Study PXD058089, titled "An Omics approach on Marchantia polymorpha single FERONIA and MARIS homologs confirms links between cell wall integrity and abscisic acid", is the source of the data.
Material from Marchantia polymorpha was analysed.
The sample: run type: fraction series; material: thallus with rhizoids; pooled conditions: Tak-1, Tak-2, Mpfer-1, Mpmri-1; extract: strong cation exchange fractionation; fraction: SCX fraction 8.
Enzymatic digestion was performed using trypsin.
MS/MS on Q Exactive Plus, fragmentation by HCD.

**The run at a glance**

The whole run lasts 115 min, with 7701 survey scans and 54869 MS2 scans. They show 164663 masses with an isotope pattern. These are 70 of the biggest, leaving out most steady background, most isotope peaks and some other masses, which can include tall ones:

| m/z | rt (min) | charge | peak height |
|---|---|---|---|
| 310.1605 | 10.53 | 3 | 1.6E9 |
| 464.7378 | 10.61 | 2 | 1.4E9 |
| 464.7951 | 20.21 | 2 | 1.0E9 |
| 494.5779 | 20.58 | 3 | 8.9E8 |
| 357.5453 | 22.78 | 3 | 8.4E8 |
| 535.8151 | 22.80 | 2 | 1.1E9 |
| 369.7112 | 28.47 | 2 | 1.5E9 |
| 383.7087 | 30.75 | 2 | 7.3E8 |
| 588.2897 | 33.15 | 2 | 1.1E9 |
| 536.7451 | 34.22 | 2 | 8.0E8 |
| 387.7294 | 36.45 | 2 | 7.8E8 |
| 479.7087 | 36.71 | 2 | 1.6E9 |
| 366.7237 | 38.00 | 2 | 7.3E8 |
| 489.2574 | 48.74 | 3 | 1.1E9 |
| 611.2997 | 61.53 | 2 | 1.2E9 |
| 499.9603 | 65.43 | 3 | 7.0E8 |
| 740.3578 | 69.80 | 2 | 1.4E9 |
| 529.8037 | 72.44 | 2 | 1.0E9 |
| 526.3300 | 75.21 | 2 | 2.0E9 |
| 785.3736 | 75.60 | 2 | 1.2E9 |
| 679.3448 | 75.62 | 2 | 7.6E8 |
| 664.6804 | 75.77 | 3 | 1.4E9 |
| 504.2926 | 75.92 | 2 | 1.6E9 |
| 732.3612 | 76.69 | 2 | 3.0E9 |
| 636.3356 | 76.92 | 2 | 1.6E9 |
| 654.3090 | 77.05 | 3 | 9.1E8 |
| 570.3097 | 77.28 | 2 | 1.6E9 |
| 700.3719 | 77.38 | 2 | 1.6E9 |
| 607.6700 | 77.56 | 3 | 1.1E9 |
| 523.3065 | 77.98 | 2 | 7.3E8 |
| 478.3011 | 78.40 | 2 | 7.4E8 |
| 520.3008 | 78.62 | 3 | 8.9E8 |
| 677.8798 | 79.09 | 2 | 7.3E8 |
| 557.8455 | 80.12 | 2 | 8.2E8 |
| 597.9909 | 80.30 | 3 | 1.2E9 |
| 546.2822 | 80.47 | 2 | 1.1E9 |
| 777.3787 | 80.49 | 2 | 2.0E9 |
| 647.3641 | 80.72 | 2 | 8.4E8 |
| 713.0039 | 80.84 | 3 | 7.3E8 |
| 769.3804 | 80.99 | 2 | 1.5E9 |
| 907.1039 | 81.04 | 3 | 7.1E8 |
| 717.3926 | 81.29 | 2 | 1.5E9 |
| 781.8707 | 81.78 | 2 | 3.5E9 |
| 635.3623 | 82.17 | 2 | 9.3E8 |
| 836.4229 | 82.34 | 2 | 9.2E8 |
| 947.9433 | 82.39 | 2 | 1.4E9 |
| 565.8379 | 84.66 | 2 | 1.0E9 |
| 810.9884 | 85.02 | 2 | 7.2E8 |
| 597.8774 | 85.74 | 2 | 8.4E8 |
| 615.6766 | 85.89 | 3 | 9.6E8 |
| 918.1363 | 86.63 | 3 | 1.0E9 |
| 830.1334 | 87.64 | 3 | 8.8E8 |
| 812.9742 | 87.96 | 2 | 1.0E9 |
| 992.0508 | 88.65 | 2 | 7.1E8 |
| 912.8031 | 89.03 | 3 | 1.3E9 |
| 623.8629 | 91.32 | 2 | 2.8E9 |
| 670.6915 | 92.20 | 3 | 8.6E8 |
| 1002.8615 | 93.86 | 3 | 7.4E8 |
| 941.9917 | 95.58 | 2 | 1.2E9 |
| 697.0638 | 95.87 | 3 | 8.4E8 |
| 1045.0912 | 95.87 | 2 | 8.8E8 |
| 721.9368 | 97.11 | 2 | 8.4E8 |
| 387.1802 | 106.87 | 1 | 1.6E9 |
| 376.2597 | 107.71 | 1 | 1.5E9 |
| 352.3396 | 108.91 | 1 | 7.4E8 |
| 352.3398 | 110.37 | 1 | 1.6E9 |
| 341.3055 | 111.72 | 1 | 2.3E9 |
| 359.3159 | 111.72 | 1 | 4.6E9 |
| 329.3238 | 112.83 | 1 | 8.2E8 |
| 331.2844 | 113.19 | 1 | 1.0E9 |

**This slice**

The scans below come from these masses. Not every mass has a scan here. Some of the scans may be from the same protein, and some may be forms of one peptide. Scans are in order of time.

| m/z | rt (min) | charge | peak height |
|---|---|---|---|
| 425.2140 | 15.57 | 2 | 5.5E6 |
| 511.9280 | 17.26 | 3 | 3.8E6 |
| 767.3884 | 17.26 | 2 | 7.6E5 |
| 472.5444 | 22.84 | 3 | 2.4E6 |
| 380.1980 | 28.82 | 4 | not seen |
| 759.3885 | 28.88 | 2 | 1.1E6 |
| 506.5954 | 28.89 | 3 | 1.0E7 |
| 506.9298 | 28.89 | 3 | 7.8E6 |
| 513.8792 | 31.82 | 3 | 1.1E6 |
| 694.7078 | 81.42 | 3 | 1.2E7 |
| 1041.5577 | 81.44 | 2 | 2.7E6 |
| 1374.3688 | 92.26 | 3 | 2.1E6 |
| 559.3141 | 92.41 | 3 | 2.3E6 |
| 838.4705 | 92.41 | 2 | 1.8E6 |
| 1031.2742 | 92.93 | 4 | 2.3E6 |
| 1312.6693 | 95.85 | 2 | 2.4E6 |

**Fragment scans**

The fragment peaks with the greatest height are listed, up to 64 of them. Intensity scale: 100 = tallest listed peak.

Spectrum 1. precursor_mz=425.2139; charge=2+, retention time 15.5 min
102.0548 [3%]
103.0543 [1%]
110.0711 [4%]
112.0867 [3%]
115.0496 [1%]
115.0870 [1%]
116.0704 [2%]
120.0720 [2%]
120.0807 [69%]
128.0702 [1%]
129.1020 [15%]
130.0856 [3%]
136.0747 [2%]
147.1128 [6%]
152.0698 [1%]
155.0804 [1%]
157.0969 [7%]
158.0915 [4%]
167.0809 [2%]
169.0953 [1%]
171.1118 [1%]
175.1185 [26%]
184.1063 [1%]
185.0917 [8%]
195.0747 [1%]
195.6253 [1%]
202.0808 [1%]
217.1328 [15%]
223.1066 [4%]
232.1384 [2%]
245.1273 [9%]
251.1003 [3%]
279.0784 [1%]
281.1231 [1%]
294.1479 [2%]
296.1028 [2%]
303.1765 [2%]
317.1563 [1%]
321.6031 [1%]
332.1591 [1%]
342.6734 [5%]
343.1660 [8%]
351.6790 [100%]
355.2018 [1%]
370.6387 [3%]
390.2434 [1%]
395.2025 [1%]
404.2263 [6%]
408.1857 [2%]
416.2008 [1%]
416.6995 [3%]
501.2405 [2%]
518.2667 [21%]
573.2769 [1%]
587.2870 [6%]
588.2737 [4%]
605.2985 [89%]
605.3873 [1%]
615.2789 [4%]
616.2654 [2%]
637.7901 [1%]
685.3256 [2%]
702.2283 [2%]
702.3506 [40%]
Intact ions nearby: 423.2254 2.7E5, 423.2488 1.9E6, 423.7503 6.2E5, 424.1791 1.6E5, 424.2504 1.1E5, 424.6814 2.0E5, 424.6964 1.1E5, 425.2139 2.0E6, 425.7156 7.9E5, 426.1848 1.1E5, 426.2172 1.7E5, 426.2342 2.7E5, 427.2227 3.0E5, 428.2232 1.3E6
Assignments:
- y6++, 351.6790
- y5, 605.2985
- immonium F, 120.0807
- y6, 702.3506
- y1, 175.1185
- y4, 518.2667
- a2, 217.1328
- b2, 245.1273
- y6-NH3++, 343.1660
- int PS, 185.0917
- int PS-CO, 157.0969
- y3, 404.2263
- y5-H2O, 587.2870
- y6-H2O++, 342.6734
- y1-NH3, 158.0915
- y5-NH3, 588.2737
- immonium R-NH3, 112.0867
- p-NH3++, 416.6995
- y2, 303.1765
- y6-NH3, 685.3256
- y4-NH3, 501.2405
- y5-H2O++, 294.1479
- int PS-H2O, 167.0809
- b3, 332.1591
- int SN, 202.0808
Ranking:
  FPSNTQR [firm, 99%]
Protein: AP-1 complex subunit gamma (AXG93_684s1310, A0A176W8X5)

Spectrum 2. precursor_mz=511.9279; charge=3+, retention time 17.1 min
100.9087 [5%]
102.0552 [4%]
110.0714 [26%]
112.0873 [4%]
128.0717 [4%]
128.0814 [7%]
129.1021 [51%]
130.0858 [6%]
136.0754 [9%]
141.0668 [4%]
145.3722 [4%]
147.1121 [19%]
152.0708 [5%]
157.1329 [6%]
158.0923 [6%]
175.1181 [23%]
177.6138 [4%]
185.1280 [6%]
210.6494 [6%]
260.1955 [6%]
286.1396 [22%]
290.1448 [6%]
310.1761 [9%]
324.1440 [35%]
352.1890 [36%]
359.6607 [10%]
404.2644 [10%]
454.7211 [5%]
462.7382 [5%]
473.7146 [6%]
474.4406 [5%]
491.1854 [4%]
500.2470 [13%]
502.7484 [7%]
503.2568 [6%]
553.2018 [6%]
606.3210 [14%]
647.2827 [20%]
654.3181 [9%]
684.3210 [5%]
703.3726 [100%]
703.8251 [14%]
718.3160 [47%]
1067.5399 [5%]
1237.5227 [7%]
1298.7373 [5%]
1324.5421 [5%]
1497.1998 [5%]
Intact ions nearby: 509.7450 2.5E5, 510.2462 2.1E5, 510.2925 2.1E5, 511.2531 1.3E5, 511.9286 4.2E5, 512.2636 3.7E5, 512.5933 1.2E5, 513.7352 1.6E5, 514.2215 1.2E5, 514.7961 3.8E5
Assignments:
- y6, 703.3726
- b8, 718.3160
- y6++, 352.1890
- b7++, 324.1440
- y1, 175.1181
- b7, 647.2827
- y5, 606.3210
- b6, 500.2470
- y3, 404.2644
- b8++, 359.6607
- b8-CH4SO, 654.3181
- y1-NH3, 158.0923
- int AL-CO, 157.1329
- int AL, 185.1280
- immonium R-NH3, 112.0873
Ranking:
  KADGAGM(ox)ALPSDTKR [firm, 99%]
Protein: AP-1 complex subunit gamma (AXG93_684s1310, A0A176W8X5)

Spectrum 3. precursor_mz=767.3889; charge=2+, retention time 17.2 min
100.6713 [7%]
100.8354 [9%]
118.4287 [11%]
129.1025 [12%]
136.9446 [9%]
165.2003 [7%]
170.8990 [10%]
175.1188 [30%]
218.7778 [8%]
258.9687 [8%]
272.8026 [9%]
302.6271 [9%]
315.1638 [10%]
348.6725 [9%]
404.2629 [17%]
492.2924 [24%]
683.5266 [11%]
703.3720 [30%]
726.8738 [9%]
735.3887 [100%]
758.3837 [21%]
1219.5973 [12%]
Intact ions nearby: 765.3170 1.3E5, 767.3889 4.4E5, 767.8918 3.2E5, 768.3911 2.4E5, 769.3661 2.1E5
The same neutral mass as scan 2, in a different charge state and at about the same time. Recurring here: scan 2's y1, y3 and y6.
Assignments:
- p-CH4SO++, 735.3887
- y1, 175.1188
- y6, 703.3720
- p-H2O++, 758.3837
- y3, 404.2629
- y12, 1219.5973
- b3, 315.1638
Ranking:
  KADGAGM(ox)ALPSDTKR [good, 90%]
Protein: AP-1 complex subunit gamma (AXG93_684s1310, A0A176W8X5)

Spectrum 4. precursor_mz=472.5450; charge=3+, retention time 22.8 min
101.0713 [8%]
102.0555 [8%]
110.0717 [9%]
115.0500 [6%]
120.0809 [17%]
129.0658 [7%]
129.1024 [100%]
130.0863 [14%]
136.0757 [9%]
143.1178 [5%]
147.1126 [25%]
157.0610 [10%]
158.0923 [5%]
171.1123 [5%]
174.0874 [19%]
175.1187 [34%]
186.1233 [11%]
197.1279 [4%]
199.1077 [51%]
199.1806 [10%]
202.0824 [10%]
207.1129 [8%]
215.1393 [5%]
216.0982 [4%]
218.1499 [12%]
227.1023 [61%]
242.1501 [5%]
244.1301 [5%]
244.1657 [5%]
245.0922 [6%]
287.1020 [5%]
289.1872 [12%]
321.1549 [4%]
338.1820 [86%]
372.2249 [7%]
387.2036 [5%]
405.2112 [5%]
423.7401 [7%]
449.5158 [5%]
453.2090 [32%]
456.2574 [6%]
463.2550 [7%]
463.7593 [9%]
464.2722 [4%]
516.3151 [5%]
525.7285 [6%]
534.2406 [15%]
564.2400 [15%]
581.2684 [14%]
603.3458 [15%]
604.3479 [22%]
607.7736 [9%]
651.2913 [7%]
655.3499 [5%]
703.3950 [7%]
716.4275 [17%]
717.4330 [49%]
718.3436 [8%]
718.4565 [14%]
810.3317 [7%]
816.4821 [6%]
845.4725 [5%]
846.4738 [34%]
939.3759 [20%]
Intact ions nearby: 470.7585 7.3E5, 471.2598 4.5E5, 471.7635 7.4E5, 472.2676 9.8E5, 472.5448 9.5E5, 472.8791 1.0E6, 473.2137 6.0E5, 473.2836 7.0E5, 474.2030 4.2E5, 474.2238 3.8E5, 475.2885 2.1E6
Assignments:
- y2, 338.1820
- y1, 175.1187
- y3, 453.2090
- y7, 939.3759
- a2, 174.0874
- immonium F, 120.0809
- y8++, 534.2406
- y4-NH3, 564.2400
- y4, 581.2684
- b2, 202.0824
- y9++, 607.7736
- immonium Y, 136.0757
- immonium E, 102.0555
- immonium Q, 101.0713
- y6, 810.3317
- y10++, 651.2913
- y8-NH3++, 525.7285
- int FKE-H2O, 387.2036
- y1-NH3, 158.0923
- int FKE, 405.2112
- a3, 321.1549
Ranking:
  NSFKENDQDYR [firm, 99%]
Protein: AP-1 complex subunit gamma (AXG93_684s1310, A0A176W8X5)

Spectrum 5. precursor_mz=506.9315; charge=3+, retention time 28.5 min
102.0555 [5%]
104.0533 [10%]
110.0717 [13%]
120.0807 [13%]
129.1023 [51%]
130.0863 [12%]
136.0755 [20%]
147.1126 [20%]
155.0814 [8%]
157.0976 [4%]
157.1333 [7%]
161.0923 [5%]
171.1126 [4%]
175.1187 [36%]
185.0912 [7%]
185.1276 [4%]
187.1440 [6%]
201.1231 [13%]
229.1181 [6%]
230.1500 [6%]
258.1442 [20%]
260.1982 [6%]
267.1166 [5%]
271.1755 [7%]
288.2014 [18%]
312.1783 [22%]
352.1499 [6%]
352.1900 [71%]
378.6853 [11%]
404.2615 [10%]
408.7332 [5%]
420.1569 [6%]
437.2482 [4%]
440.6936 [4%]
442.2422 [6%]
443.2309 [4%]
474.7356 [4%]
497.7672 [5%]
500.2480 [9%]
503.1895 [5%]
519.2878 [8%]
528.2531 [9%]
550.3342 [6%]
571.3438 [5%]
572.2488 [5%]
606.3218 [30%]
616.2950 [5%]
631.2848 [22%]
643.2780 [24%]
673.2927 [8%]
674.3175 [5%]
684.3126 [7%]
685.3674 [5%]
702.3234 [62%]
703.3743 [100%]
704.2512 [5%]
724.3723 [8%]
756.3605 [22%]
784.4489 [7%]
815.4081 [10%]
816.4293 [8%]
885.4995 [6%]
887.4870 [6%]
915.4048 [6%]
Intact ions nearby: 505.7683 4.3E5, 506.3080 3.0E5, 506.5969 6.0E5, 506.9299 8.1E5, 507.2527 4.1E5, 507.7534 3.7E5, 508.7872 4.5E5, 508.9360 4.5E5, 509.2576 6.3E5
Assignments:
- y6, 703.3743
- y6++, 352.1900
- b8, 702.3234
- y1, 175.1187
- y5, 606.3218
- b7, 631.2848
- b9, 815.4081
- immonium M, 104.0533
- y3, 404.2615
- b6, 500.2480
- y4, 519.2878
- b8-H2O, 684.3126
- int AL-CO, 157.1333
- int PS, 185.0912
- int TK, 230.1500
- y8, 887.4870
- y6-H2O, 685.3674
- y7++, 408.7332
- int AL, 185.1276
- int PS-CO, 157.0976
Ranking:
  KADGAGMALPSDTKR isolated at M+1 [firm, 99%]
Protein: AP-1 complex subunit gamma (AXG93_684s1310, A0A176W8X5)

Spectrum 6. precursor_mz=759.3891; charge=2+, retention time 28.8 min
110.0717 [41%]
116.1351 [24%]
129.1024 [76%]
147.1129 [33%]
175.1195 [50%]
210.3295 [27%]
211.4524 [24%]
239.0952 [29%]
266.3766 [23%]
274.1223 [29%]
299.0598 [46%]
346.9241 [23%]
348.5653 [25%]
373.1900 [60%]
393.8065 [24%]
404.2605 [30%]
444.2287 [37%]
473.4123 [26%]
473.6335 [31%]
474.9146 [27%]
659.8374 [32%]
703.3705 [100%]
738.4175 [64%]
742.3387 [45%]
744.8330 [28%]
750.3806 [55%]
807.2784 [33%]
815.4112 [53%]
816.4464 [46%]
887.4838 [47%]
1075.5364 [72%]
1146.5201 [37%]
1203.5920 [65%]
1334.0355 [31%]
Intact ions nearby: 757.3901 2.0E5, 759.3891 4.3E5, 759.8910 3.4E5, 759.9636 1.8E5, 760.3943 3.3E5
Relative to scan 2, the neutral mass is about 16.00 Da lighter. Shared peaks include that scan's y1, y3 and y6.
Assignments:
- y6, 703.3705
- y10, 1075.5364
- y12, 1203.5920
- int GMAL, 373.1900
- p-H2O++, 750.3806
- b9, 815.4112
- y1, 175.1195
- y8, 887.4838
- y7, 816.4464
- y13++, 659.8374
- y3, 404.2605
Ranking:
  KADGAGMALPSDTKR [firm, 99%]
Protein: AP-1 complex subunit gamma (AXG93_684s1310, A0A176W8X5)

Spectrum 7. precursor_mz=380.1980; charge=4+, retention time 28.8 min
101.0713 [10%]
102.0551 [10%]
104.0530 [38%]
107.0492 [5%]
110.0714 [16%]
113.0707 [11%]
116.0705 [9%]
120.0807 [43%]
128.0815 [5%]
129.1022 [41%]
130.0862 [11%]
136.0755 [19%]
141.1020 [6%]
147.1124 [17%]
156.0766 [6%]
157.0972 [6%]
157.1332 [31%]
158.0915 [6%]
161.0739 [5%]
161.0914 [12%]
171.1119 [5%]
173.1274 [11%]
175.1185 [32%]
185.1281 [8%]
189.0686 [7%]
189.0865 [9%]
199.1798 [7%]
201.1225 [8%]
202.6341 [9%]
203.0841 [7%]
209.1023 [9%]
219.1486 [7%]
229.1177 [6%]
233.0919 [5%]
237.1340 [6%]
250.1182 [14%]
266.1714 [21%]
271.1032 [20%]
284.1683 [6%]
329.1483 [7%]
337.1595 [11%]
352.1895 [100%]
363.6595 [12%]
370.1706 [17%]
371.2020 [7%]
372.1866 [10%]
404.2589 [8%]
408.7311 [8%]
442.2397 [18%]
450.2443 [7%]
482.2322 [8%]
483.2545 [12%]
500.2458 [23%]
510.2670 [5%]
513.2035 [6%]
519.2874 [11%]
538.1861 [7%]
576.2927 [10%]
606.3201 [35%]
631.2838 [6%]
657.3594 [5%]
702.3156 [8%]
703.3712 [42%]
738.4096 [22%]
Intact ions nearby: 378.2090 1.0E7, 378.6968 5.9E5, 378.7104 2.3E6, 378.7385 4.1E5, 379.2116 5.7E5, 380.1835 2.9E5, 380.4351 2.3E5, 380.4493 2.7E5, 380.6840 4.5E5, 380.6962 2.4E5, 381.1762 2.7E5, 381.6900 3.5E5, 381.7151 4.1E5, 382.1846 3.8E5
The same neutral mass as scan 6, in a different charge state and at about the same time. Recurring here: that scan's y1, y3 and y6.
Assignments:
- y6++, 352.1895
- y6, 703.3712
- immonium M, 104.0530
- y5, 606.3201
- y1, 175.1185
- b6, 500.2458
- y4, 519.2874
- b4, 372.1866
- y3++, 202.6341
- y3, 404.2589
- y7++, 408.7311
- b8, 702.3156
- b6-H2O, 482.2322
- y1-NH3, 158.0915
- b7, 631.2838
Ranking:
  KADGAGMALPSDTKR [firm, 99%]
Protein: AP-1 complex subunit gamma (AXG93_684s1310, A0A176W8X5)

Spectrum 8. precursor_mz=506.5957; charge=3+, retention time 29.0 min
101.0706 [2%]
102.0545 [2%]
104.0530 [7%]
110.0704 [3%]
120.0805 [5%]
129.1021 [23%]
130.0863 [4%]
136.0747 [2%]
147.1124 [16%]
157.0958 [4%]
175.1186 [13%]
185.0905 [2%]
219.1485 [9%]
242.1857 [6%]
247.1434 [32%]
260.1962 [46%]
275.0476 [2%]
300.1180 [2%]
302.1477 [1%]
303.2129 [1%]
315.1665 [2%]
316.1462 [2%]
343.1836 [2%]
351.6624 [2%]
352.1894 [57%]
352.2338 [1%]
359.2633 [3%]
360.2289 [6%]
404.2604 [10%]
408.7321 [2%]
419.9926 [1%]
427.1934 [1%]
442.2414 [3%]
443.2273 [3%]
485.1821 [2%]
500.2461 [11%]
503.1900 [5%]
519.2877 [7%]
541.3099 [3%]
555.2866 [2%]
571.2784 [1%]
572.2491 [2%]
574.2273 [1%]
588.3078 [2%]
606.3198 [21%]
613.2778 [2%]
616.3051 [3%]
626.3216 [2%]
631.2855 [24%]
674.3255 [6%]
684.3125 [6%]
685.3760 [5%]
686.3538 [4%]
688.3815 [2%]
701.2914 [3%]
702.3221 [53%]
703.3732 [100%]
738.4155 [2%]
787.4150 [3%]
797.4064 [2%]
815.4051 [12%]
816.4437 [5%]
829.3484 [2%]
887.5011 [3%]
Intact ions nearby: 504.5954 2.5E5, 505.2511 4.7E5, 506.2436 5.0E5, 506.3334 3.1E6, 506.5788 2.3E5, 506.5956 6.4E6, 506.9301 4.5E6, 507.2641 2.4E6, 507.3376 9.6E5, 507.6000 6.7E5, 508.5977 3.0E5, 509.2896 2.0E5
The same neutral mass as scan 6, in a different charge state and at about the same time. The peaks in common include that scan's b9, y1, y3, y6 and y8.
Assignments:
- y6, 703.3732
- y6++, 352.1894
- b8, 702.3221
- b7, 631.2855
- y5, 606.3198
- y1, 175.1186
- b9, 815.4051
- b6, 500.2461
- y3, 404.2604
- immonium M, 104.0530
- y4, 519.2877
- b8-H2O, 684.3125
- a8, 674.3255
- int PS-CO, 157.0958
- a9, 787.4150
- y8, 887.5011
- b5, 443.2273
- int PS, 185.0905
- y7++, 408.7321
- y6-H2O++, 343.1836
- b8++, 351.6624
- b3, 315.1665
- b7++, 316.1462
- int PSD, 300.1180
- b7-H2O, 613.2778
- y5-H2O, 588.3078
- y2, 303.2129
Ranking:
  KADGAGMALPSDTKR [firm, 99%]
Protein: AP-1 complex subunit gamma (AXG93_684s1310, A0A176W8X5)

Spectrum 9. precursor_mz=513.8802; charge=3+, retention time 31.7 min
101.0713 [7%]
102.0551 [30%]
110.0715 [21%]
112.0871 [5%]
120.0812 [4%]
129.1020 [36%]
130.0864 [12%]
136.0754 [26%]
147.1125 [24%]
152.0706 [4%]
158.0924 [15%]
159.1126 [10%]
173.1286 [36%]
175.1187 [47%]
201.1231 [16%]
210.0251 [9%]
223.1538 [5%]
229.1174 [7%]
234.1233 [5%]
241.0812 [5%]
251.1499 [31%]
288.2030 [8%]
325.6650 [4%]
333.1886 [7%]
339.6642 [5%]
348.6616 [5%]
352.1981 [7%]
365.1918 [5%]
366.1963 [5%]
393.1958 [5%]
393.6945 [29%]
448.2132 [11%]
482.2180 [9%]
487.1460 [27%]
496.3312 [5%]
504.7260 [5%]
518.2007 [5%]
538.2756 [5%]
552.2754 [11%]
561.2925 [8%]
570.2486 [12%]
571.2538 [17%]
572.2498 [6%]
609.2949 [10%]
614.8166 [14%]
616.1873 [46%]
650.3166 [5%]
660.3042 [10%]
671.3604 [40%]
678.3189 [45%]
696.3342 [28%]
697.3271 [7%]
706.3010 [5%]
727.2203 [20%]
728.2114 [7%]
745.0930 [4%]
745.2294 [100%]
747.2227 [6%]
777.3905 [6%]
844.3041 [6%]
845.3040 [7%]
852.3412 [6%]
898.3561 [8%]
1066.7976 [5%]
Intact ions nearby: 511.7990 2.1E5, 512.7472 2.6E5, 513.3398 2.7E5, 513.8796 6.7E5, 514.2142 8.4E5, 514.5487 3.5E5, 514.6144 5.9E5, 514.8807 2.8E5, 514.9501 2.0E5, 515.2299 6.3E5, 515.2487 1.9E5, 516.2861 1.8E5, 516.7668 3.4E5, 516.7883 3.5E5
Assignments: no assignments
Ranking: none found

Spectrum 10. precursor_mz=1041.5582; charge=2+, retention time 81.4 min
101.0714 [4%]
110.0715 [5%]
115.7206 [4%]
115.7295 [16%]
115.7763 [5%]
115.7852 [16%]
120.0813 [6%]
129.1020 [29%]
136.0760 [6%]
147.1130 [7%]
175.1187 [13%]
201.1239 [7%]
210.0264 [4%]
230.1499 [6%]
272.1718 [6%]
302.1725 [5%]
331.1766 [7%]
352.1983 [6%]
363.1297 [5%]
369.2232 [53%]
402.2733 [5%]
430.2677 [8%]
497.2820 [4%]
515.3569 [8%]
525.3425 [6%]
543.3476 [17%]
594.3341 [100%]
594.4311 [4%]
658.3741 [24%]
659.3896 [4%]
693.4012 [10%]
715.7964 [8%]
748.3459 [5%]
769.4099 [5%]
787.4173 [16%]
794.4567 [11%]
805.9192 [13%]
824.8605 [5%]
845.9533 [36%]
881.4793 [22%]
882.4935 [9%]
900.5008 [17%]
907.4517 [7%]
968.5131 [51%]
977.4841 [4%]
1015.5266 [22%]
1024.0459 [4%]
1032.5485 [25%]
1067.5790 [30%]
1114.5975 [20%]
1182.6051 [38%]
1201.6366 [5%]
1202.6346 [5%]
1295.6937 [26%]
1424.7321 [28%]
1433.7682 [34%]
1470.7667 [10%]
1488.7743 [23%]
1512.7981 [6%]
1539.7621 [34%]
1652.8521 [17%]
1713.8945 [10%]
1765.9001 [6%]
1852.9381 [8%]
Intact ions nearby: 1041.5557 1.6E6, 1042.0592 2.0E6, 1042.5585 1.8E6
Assignments:
- y5, 594.3341
- y3, 369.2232
- y9, 968.5131
- y11, 1182.6051
- y14, 1539.7621
- y10, 1067.5790
- y13, 1424.7321
- y12, 1295.6937
- p-H2O++, 1032.5485
- b6, 658.3741
- b14, 1488.7743
- b9, 1015.5266
- y8, 881.4793
- b10, 1114.5975
- y15, 1652.8521
- b5, 543.3476
- b8, 900.5008
- b7, 787.4173
- y1, 175.1187
- y7, 794.4567
- y6, 693.4012
- b16, 1713.8945
- b14-H2O, 1470.7667
- b8-H2O, 882.4935
- a5, 515.3569
- b4, 430.2677
- int SL, 201.1239
- b2, 230.1499
- y2, 272.1718
- y3-NH3, 352.1983
- b5-H2O, 525.3425
- b11 M+1, 1202.6346
- b7-H2O, 769.4099
- a4, 402.2733
- int TSL, 302.1725
- b11, 1201.6366
- y4, 497.2820
- immonium Q, 101.0714
Ranking:
  KTSLLDELDVSSTVPQPPR [firm, 99%]
Protein: AP-1 complex subunit gamma (AXG93_684s1310, A0A176W8X5)

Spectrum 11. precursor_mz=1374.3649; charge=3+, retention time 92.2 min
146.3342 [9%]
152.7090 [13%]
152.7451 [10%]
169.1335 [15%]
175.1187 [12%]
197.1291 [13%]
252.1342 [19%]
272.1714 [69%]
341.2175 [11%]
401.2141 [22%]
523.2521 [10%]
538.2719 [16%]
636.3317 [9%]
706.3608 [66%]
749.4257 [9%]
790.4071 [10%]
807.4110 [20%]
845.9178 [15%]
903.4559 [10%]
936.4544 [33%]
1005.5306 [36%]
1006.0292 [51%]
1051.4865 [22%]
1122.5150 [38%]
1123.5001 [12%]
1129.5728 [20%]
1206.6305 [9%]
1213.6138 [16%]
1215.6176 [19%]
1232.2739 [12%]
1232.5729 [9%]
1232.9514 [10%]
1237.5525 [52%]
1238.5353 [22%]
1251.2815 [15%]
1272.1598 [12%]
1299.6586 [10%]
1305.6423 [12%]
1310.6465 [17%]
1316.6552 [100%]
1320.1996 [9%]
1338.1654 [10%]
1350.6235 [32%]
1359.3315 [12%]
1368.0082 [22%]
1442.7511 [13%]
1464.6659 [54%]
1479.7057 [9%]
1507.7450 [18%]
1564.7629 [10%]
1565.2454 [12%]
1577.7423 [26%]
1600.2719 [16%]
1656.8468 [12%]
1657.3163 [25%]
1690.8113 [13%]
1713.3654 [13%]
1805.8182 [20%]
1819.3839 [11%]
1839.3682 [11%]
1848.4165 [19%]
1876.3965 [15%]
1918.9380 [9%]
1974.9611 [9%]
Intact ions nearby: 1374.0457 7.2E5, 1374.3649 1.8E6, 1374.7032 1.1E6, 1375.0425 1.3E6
Assignments:
- y2, 272.1714
- y6, 706.3608
- y13, 1464.6659
- y11, 1237.5525
- y10, 1122.5150
- y8, 936.4544
- y12, 1350.6235
- y14, 1577.7423
- b33++, 1657.3163
- p-H2O+++, 1368.0082
- y3, 401.2141
- y9, 1051.4865
- y7, 807.4110
- b25++, 1215.6176
- b3-H2O, 252.1342
- y28++, 1507.7450
- y30++, 1600.2719
- y4, 538.2719
- int PV-CO, 169.1335
- y15++, 845.9178
- int PV, 197.1291
- y15, 1690.8113
- y32++, 1713.3654
- b26++, 1272.1598
- y1, 175.1187
- y31++, 1656.8468
- int LLN, 341.2175
- int PVGGPD, 523.2521
- y24++, 1338.1654
- y29++, 1564.7629
- b9-H2O, 790.4071
- b15-H2O, 1299.6586
- b27-NH3++, 1320.1996
- b25-H2O++, 1206.6305
- y17, 1918.9380
Ranking:
  ATPVGGPDILANGGPKPETTNTLIDLLNLDADETPAHEPR isolated at M+1 [good, 85%]
  ATPVGGPDILAN(deam)GGPKPETTNTLIDLLNLDADETPAHEPR [speculative, 15%]
The extra dalton could be deamidation or an isotope peak.
Protein: AP-1 complex subunit gamma (AXG93_684s1310, A0A176W8X5)

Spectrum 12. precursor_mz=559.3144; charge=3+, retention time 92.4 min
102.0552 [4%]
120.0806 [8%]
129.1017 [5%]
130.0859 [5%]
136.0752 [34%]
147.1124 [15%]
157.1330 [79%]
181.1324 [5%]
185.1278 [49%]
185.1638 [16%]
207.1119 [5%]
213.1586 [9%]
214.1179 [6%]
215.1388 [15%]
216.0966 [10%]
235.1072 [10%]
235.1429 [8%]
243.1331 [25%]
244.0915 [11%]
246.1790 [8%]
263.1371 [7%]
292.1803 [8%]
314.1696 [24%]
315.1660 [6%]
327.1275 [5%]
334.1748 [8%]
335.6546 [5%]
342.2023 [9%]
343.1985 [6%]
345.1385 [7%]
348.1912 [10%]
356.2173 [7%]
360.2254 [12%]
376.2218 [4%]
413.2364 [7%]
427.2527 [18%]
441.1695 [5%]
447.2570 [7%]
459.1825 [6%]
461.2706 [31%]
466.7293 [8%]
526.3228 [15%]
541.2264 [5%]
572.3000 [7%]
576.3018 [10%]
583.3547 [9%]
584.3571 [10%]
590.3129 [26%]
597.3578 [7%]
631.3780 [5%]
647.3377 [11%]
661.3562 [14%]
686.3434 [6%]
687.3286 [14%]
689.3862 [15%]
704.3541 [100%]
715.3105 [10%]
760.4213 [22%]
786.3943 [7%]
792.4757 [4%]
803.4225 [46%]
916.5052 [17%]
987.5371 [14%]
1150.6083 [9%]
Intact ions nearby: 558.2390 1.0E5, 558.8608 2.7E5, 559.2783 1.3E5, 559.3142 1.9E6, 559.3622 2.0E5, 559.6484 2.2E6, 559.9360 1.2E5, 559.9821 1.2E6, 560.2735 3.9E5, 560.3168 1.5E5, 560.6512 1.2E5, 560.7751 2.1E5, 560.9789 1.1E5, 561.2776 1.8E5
Assignments:
- y6, 704.3541
- a2, 157.1330
- b2, 185.1278
- y7, 803.4225
- immonium Y, 136.0752
- y4, 461.2706
- y5, 590.3129
- int LE, 243.1331
- b3, 314.1696
- b7, 760.4213
- b4, 427.2527
- y8, 916.5052
- int LV-CO, 185.1638
- int LE-CO, 215.1388
- b5, 526.3228
- b6, 689.3862
- y1, 147.1124
- y9, 987.5371
- y6-NH3, 687.3286
- y3, 360.2254
- int NE, 244.0915
- int YA, 235.1072
- int TN, 216.0966
- int YAL, 348.1912
- y10, 1150.6083
- int LV, 213.1586
- int ELV, 342.2023
- y2, 246.1790
- int VYA, 334.1748
- int VY-CO, 235.1429
- y7-NH3, 786.3943
- int LVYA, 447.2570
- y5-H2O, 572.3000
- int LEL, 356.2173
- int VY, 263.1371
- int NET, 345.1385
- int TNV, 315.1660
- int VN, 214.1179
- int NETN, 459.1825
- y3-NH3, 343.1985
- y6-H2O, 686.3434
- y1-NH3, 130.0859
- y1-H2O, 129.1017
- int NET-H2O, 327.1275
- int YA-CO, 207.1119
- int LVY, 376.2218
- immonium E, 102.0552
Ranking:
  ALELVYALVNETNVK [firm, 99%]
Protein: AP-1 complex subunit gamma (AXG93_684s1310, A0A176W8X5)

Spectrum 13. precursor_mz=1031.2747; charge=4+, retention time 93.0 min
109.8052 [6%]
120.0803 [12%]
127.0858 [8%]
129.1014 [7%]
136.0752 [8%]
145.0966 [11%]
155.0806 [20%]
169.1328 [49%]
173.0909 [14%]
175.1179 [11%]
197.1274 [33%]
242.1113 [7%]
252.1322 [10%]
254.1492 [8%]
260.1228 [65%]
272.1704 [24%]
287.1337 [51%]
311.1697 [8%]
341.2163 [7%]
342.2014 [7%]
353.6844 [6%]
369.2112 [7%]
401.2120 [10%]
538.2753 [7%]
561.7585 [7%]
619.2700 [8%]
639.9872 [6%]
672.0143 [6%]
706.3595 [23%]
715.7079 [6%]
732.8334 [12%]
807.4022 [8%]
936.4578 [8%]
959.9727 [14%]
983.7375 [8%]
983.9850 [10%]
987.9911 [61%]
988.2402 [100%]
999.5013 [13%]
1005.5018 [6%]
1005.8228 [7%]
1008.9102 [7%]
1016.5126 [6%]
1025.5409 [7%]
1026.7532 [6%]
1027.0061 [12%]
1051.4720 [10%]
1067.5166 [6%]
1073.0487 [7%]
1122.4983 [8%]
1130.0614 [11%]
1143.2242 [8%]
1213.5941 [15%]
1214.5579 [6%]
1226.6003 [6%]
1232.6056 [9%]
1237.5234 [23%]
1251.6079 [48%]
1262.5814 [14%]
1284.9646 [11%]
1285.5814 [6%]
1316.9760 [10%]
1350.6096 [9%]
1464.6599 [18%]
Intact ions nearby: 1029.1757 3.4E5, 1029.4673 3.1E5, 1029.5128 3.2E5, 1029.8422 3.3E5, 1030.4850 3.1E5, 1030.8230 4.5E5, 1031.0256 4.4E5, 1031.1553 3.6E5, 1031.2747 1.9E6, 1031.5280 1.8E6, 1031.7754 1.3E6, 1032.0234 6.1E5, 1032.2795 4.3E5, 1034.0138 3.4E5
Assignments:
- y38++++ M+1, 988.2402
- y38++++, 987.9911
- y36+++, 1251.6079
- y2, 272.1704
- y11, 1237.5234
- y6, 706.3595
- b2-H2O, 155.0806
- y13, 1464.6599
- y34+++, 1213.5941
- b2, 173.0909
- y17++, 959.9727
- y13++, 732.8334
- p-NH3++++ M+1, 1027.0061
- a2, 145.0966
- y1, 175.1179
- b3-H2O, 252.1322
- y3, 401.2120
- y9, 1051.4720
- y38+++, 1316.9760
- y12, 1350.6096
- y35+++, 1232.6056
- y10, 1122.4983
- int PVG, 254.1492
- y7, 807.4022
- y8, 936.4578
- y11++, 619.2700
- int PVGG, 311.1697
- int DIL, 342.2014
- y4, 538.2753
- a4, 341.2163
- y10++, 561.7585
- b4, 369.2112
- p-NH3++++, 1026.7532
- y30+++, 1067.5166
- y28+++, 1005.5018
- y6++, 353.6844
- y18++, 1016.5126
Ranking:
  ATPVGGPDILAN(deam)GGPKPETTNTLIDLLNLDADETPAHEPR isolated at M+1 [fair, 70%]
  ATPVGGPDILANGGPKPETTN(deam)TLIDLLNLDADETPAHEPR isolated at M+1 [speculative, 15%]
  ATPVGGPDILANGGPKPETTNTLIDLLNLDADETPAHEPR isolated at M+2 [speculative, 10%]
The extra dalton could be deamidation or an isotope peak.
Protein: AP-1 complex subunit gamma (AXG93_684s1310, A0A176W8X5)

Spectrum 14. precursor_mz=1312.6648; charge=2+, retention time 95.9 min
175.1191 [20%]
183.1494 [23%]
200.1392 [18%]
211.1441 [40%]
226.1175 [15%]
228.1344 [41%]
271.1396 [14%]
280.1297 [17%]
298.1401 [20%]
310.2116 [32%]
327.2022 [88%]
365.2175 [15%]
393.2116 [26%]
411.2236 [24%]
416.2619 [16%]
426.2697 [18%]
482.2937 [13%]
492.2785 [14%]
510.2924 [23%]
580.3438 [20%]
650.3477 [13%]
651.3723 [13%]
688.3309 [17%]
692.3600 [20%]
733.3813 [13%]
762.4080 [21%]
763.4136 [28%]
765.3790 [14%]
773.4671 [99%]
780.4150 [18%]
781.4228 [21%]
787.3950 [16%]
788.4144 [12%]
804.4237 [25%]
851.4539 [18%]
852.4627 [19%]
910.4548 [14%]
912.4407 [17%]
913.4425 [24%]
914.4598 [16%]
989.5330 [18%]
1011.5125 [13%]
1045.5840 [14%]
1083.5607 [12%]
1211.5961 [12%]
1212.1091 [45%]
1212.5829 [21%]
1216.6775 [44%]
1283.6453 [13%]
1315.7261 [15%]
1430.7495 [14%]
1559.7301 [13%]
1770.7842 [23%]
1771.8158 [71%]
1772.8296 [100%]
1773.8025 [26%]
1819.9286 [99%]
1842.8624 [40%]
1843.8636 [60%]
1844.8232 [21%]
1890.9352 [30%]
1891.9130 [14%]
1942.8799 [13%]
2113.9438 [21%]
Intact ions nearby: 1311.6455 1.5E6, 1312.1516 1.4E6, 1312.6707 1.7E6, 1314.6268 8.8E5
Assignments:
- y6, 773.4671
- y16, 1819.9286
- b3, 327.2022
- y11, 1216.6775
- b2, 228.1344
- y17, 1890.9352
- b8, 804.4237
- y1, 175.1191
- int APE, 298.1401
- y8, 989.5330
- b4, 426.2697
- a2, 200.1392
- int APE-H2O, 280.1297
- y3, 416.2619
- b8-NH3, 787.3950
- y12, 1315.7261
- y16++, 910.4548
- y13, 1430.7495
- b7, 733.3813
- y14-H2O++, 788.4144
Ranking:
  NLVVSGYAPEYDVGGITDPFLQIR isolated at M+1 [good, 90%]
Protein: AP-1 complex subunit gamma (AXG93_684s1310, A0A176W8X5)

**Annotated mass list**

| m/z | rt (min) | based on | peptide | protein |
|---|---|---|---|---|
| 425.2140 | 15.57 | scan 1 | FPSNTQR | AP-1 complex subunit gamma (A0A176W8X5) |
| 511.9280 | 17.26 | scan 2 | KADGAGM(ox)ALPSDTKR | AP-1 complex subunit gamma (A0A176W8X5) |
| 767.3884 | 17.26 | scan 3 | KADGAGM(ox)ALPSDTKR | AP-1 complex subunit gamma (A0A176W8X5) |
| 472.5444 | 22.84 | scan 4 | NSFKENDQDYR | AP-1 complex subunit gamma (A0A176W8X5) |
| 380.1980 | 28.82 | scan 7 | KADGAGMALPSDTKR | AP-1 complex subunit gamma (A0A176W8X5) |
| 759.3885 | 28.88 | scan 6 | KADGAGMALPSDTKR | AP-1 complex subunit gamma (A0A176W8X5) |
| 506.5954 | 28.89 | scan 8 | KADGAGMALPSDTKR | AP-1 complex subunit gamma (A0A176W8X5) |
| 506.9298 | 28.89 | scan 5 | KADGAGMALPSDTKR isolated at M+1 | AP-1 complex subunit gamma (A0A176W8X5) |
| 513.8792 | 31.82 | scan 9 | not assigned | - |
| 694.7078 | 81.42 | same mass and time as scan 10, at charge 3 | KTSLLDELDVSSTVPQPPR | AP-1 complex subunit gamma (A0A176W8X5) |
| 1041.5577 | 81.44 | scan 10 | KTSLLDELDVSSTVPQPPR | AP-1 complex subunit gamma (A0A176W8X5) |
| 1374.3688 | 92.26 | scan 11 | ATPVGGPDILANGGPKPETTNTLIDLLNLDADETPAHEPR isolated at M+1 | AP-1 complex subunit gamma (A0A176W8X5) |
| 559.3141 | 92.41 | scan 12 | ALELVYALVNETNVK | AP-1 complex subunit gamma (A0A176W8X5) |
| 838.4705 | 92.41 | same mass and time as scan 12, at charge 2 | ALELVYALVNETNVK | AP-1 complex subunit gamma (A0A176W8X5) |
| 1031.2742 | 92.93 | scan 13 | ATPVGGPDILAN(deam)GGPKPETTNTLIDLLNLDADETPAHEPR isolated at M+1 (uncertain) | AP-1 complex subunit gamma (A0A176W8X5) |
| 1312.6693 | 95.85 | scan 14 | NLVVSGYAPEYDVGGITDPFLQIR isolated at M+1 | AP-1 complex subunit gamma (A0A176W8X5) |

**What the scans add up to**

- Scans 1, 2, 3, 4, 5, 6, 7, 8, 10, 11, 12, 13 and 14: 7 peptides of AP-1 complex subunit gamma (AXG93_684s1310, A0A176W8X5). These scans cover residues 189-199, 360-383, 500-514, 674-680, 733-787 and 877-895 of its 1048 residues.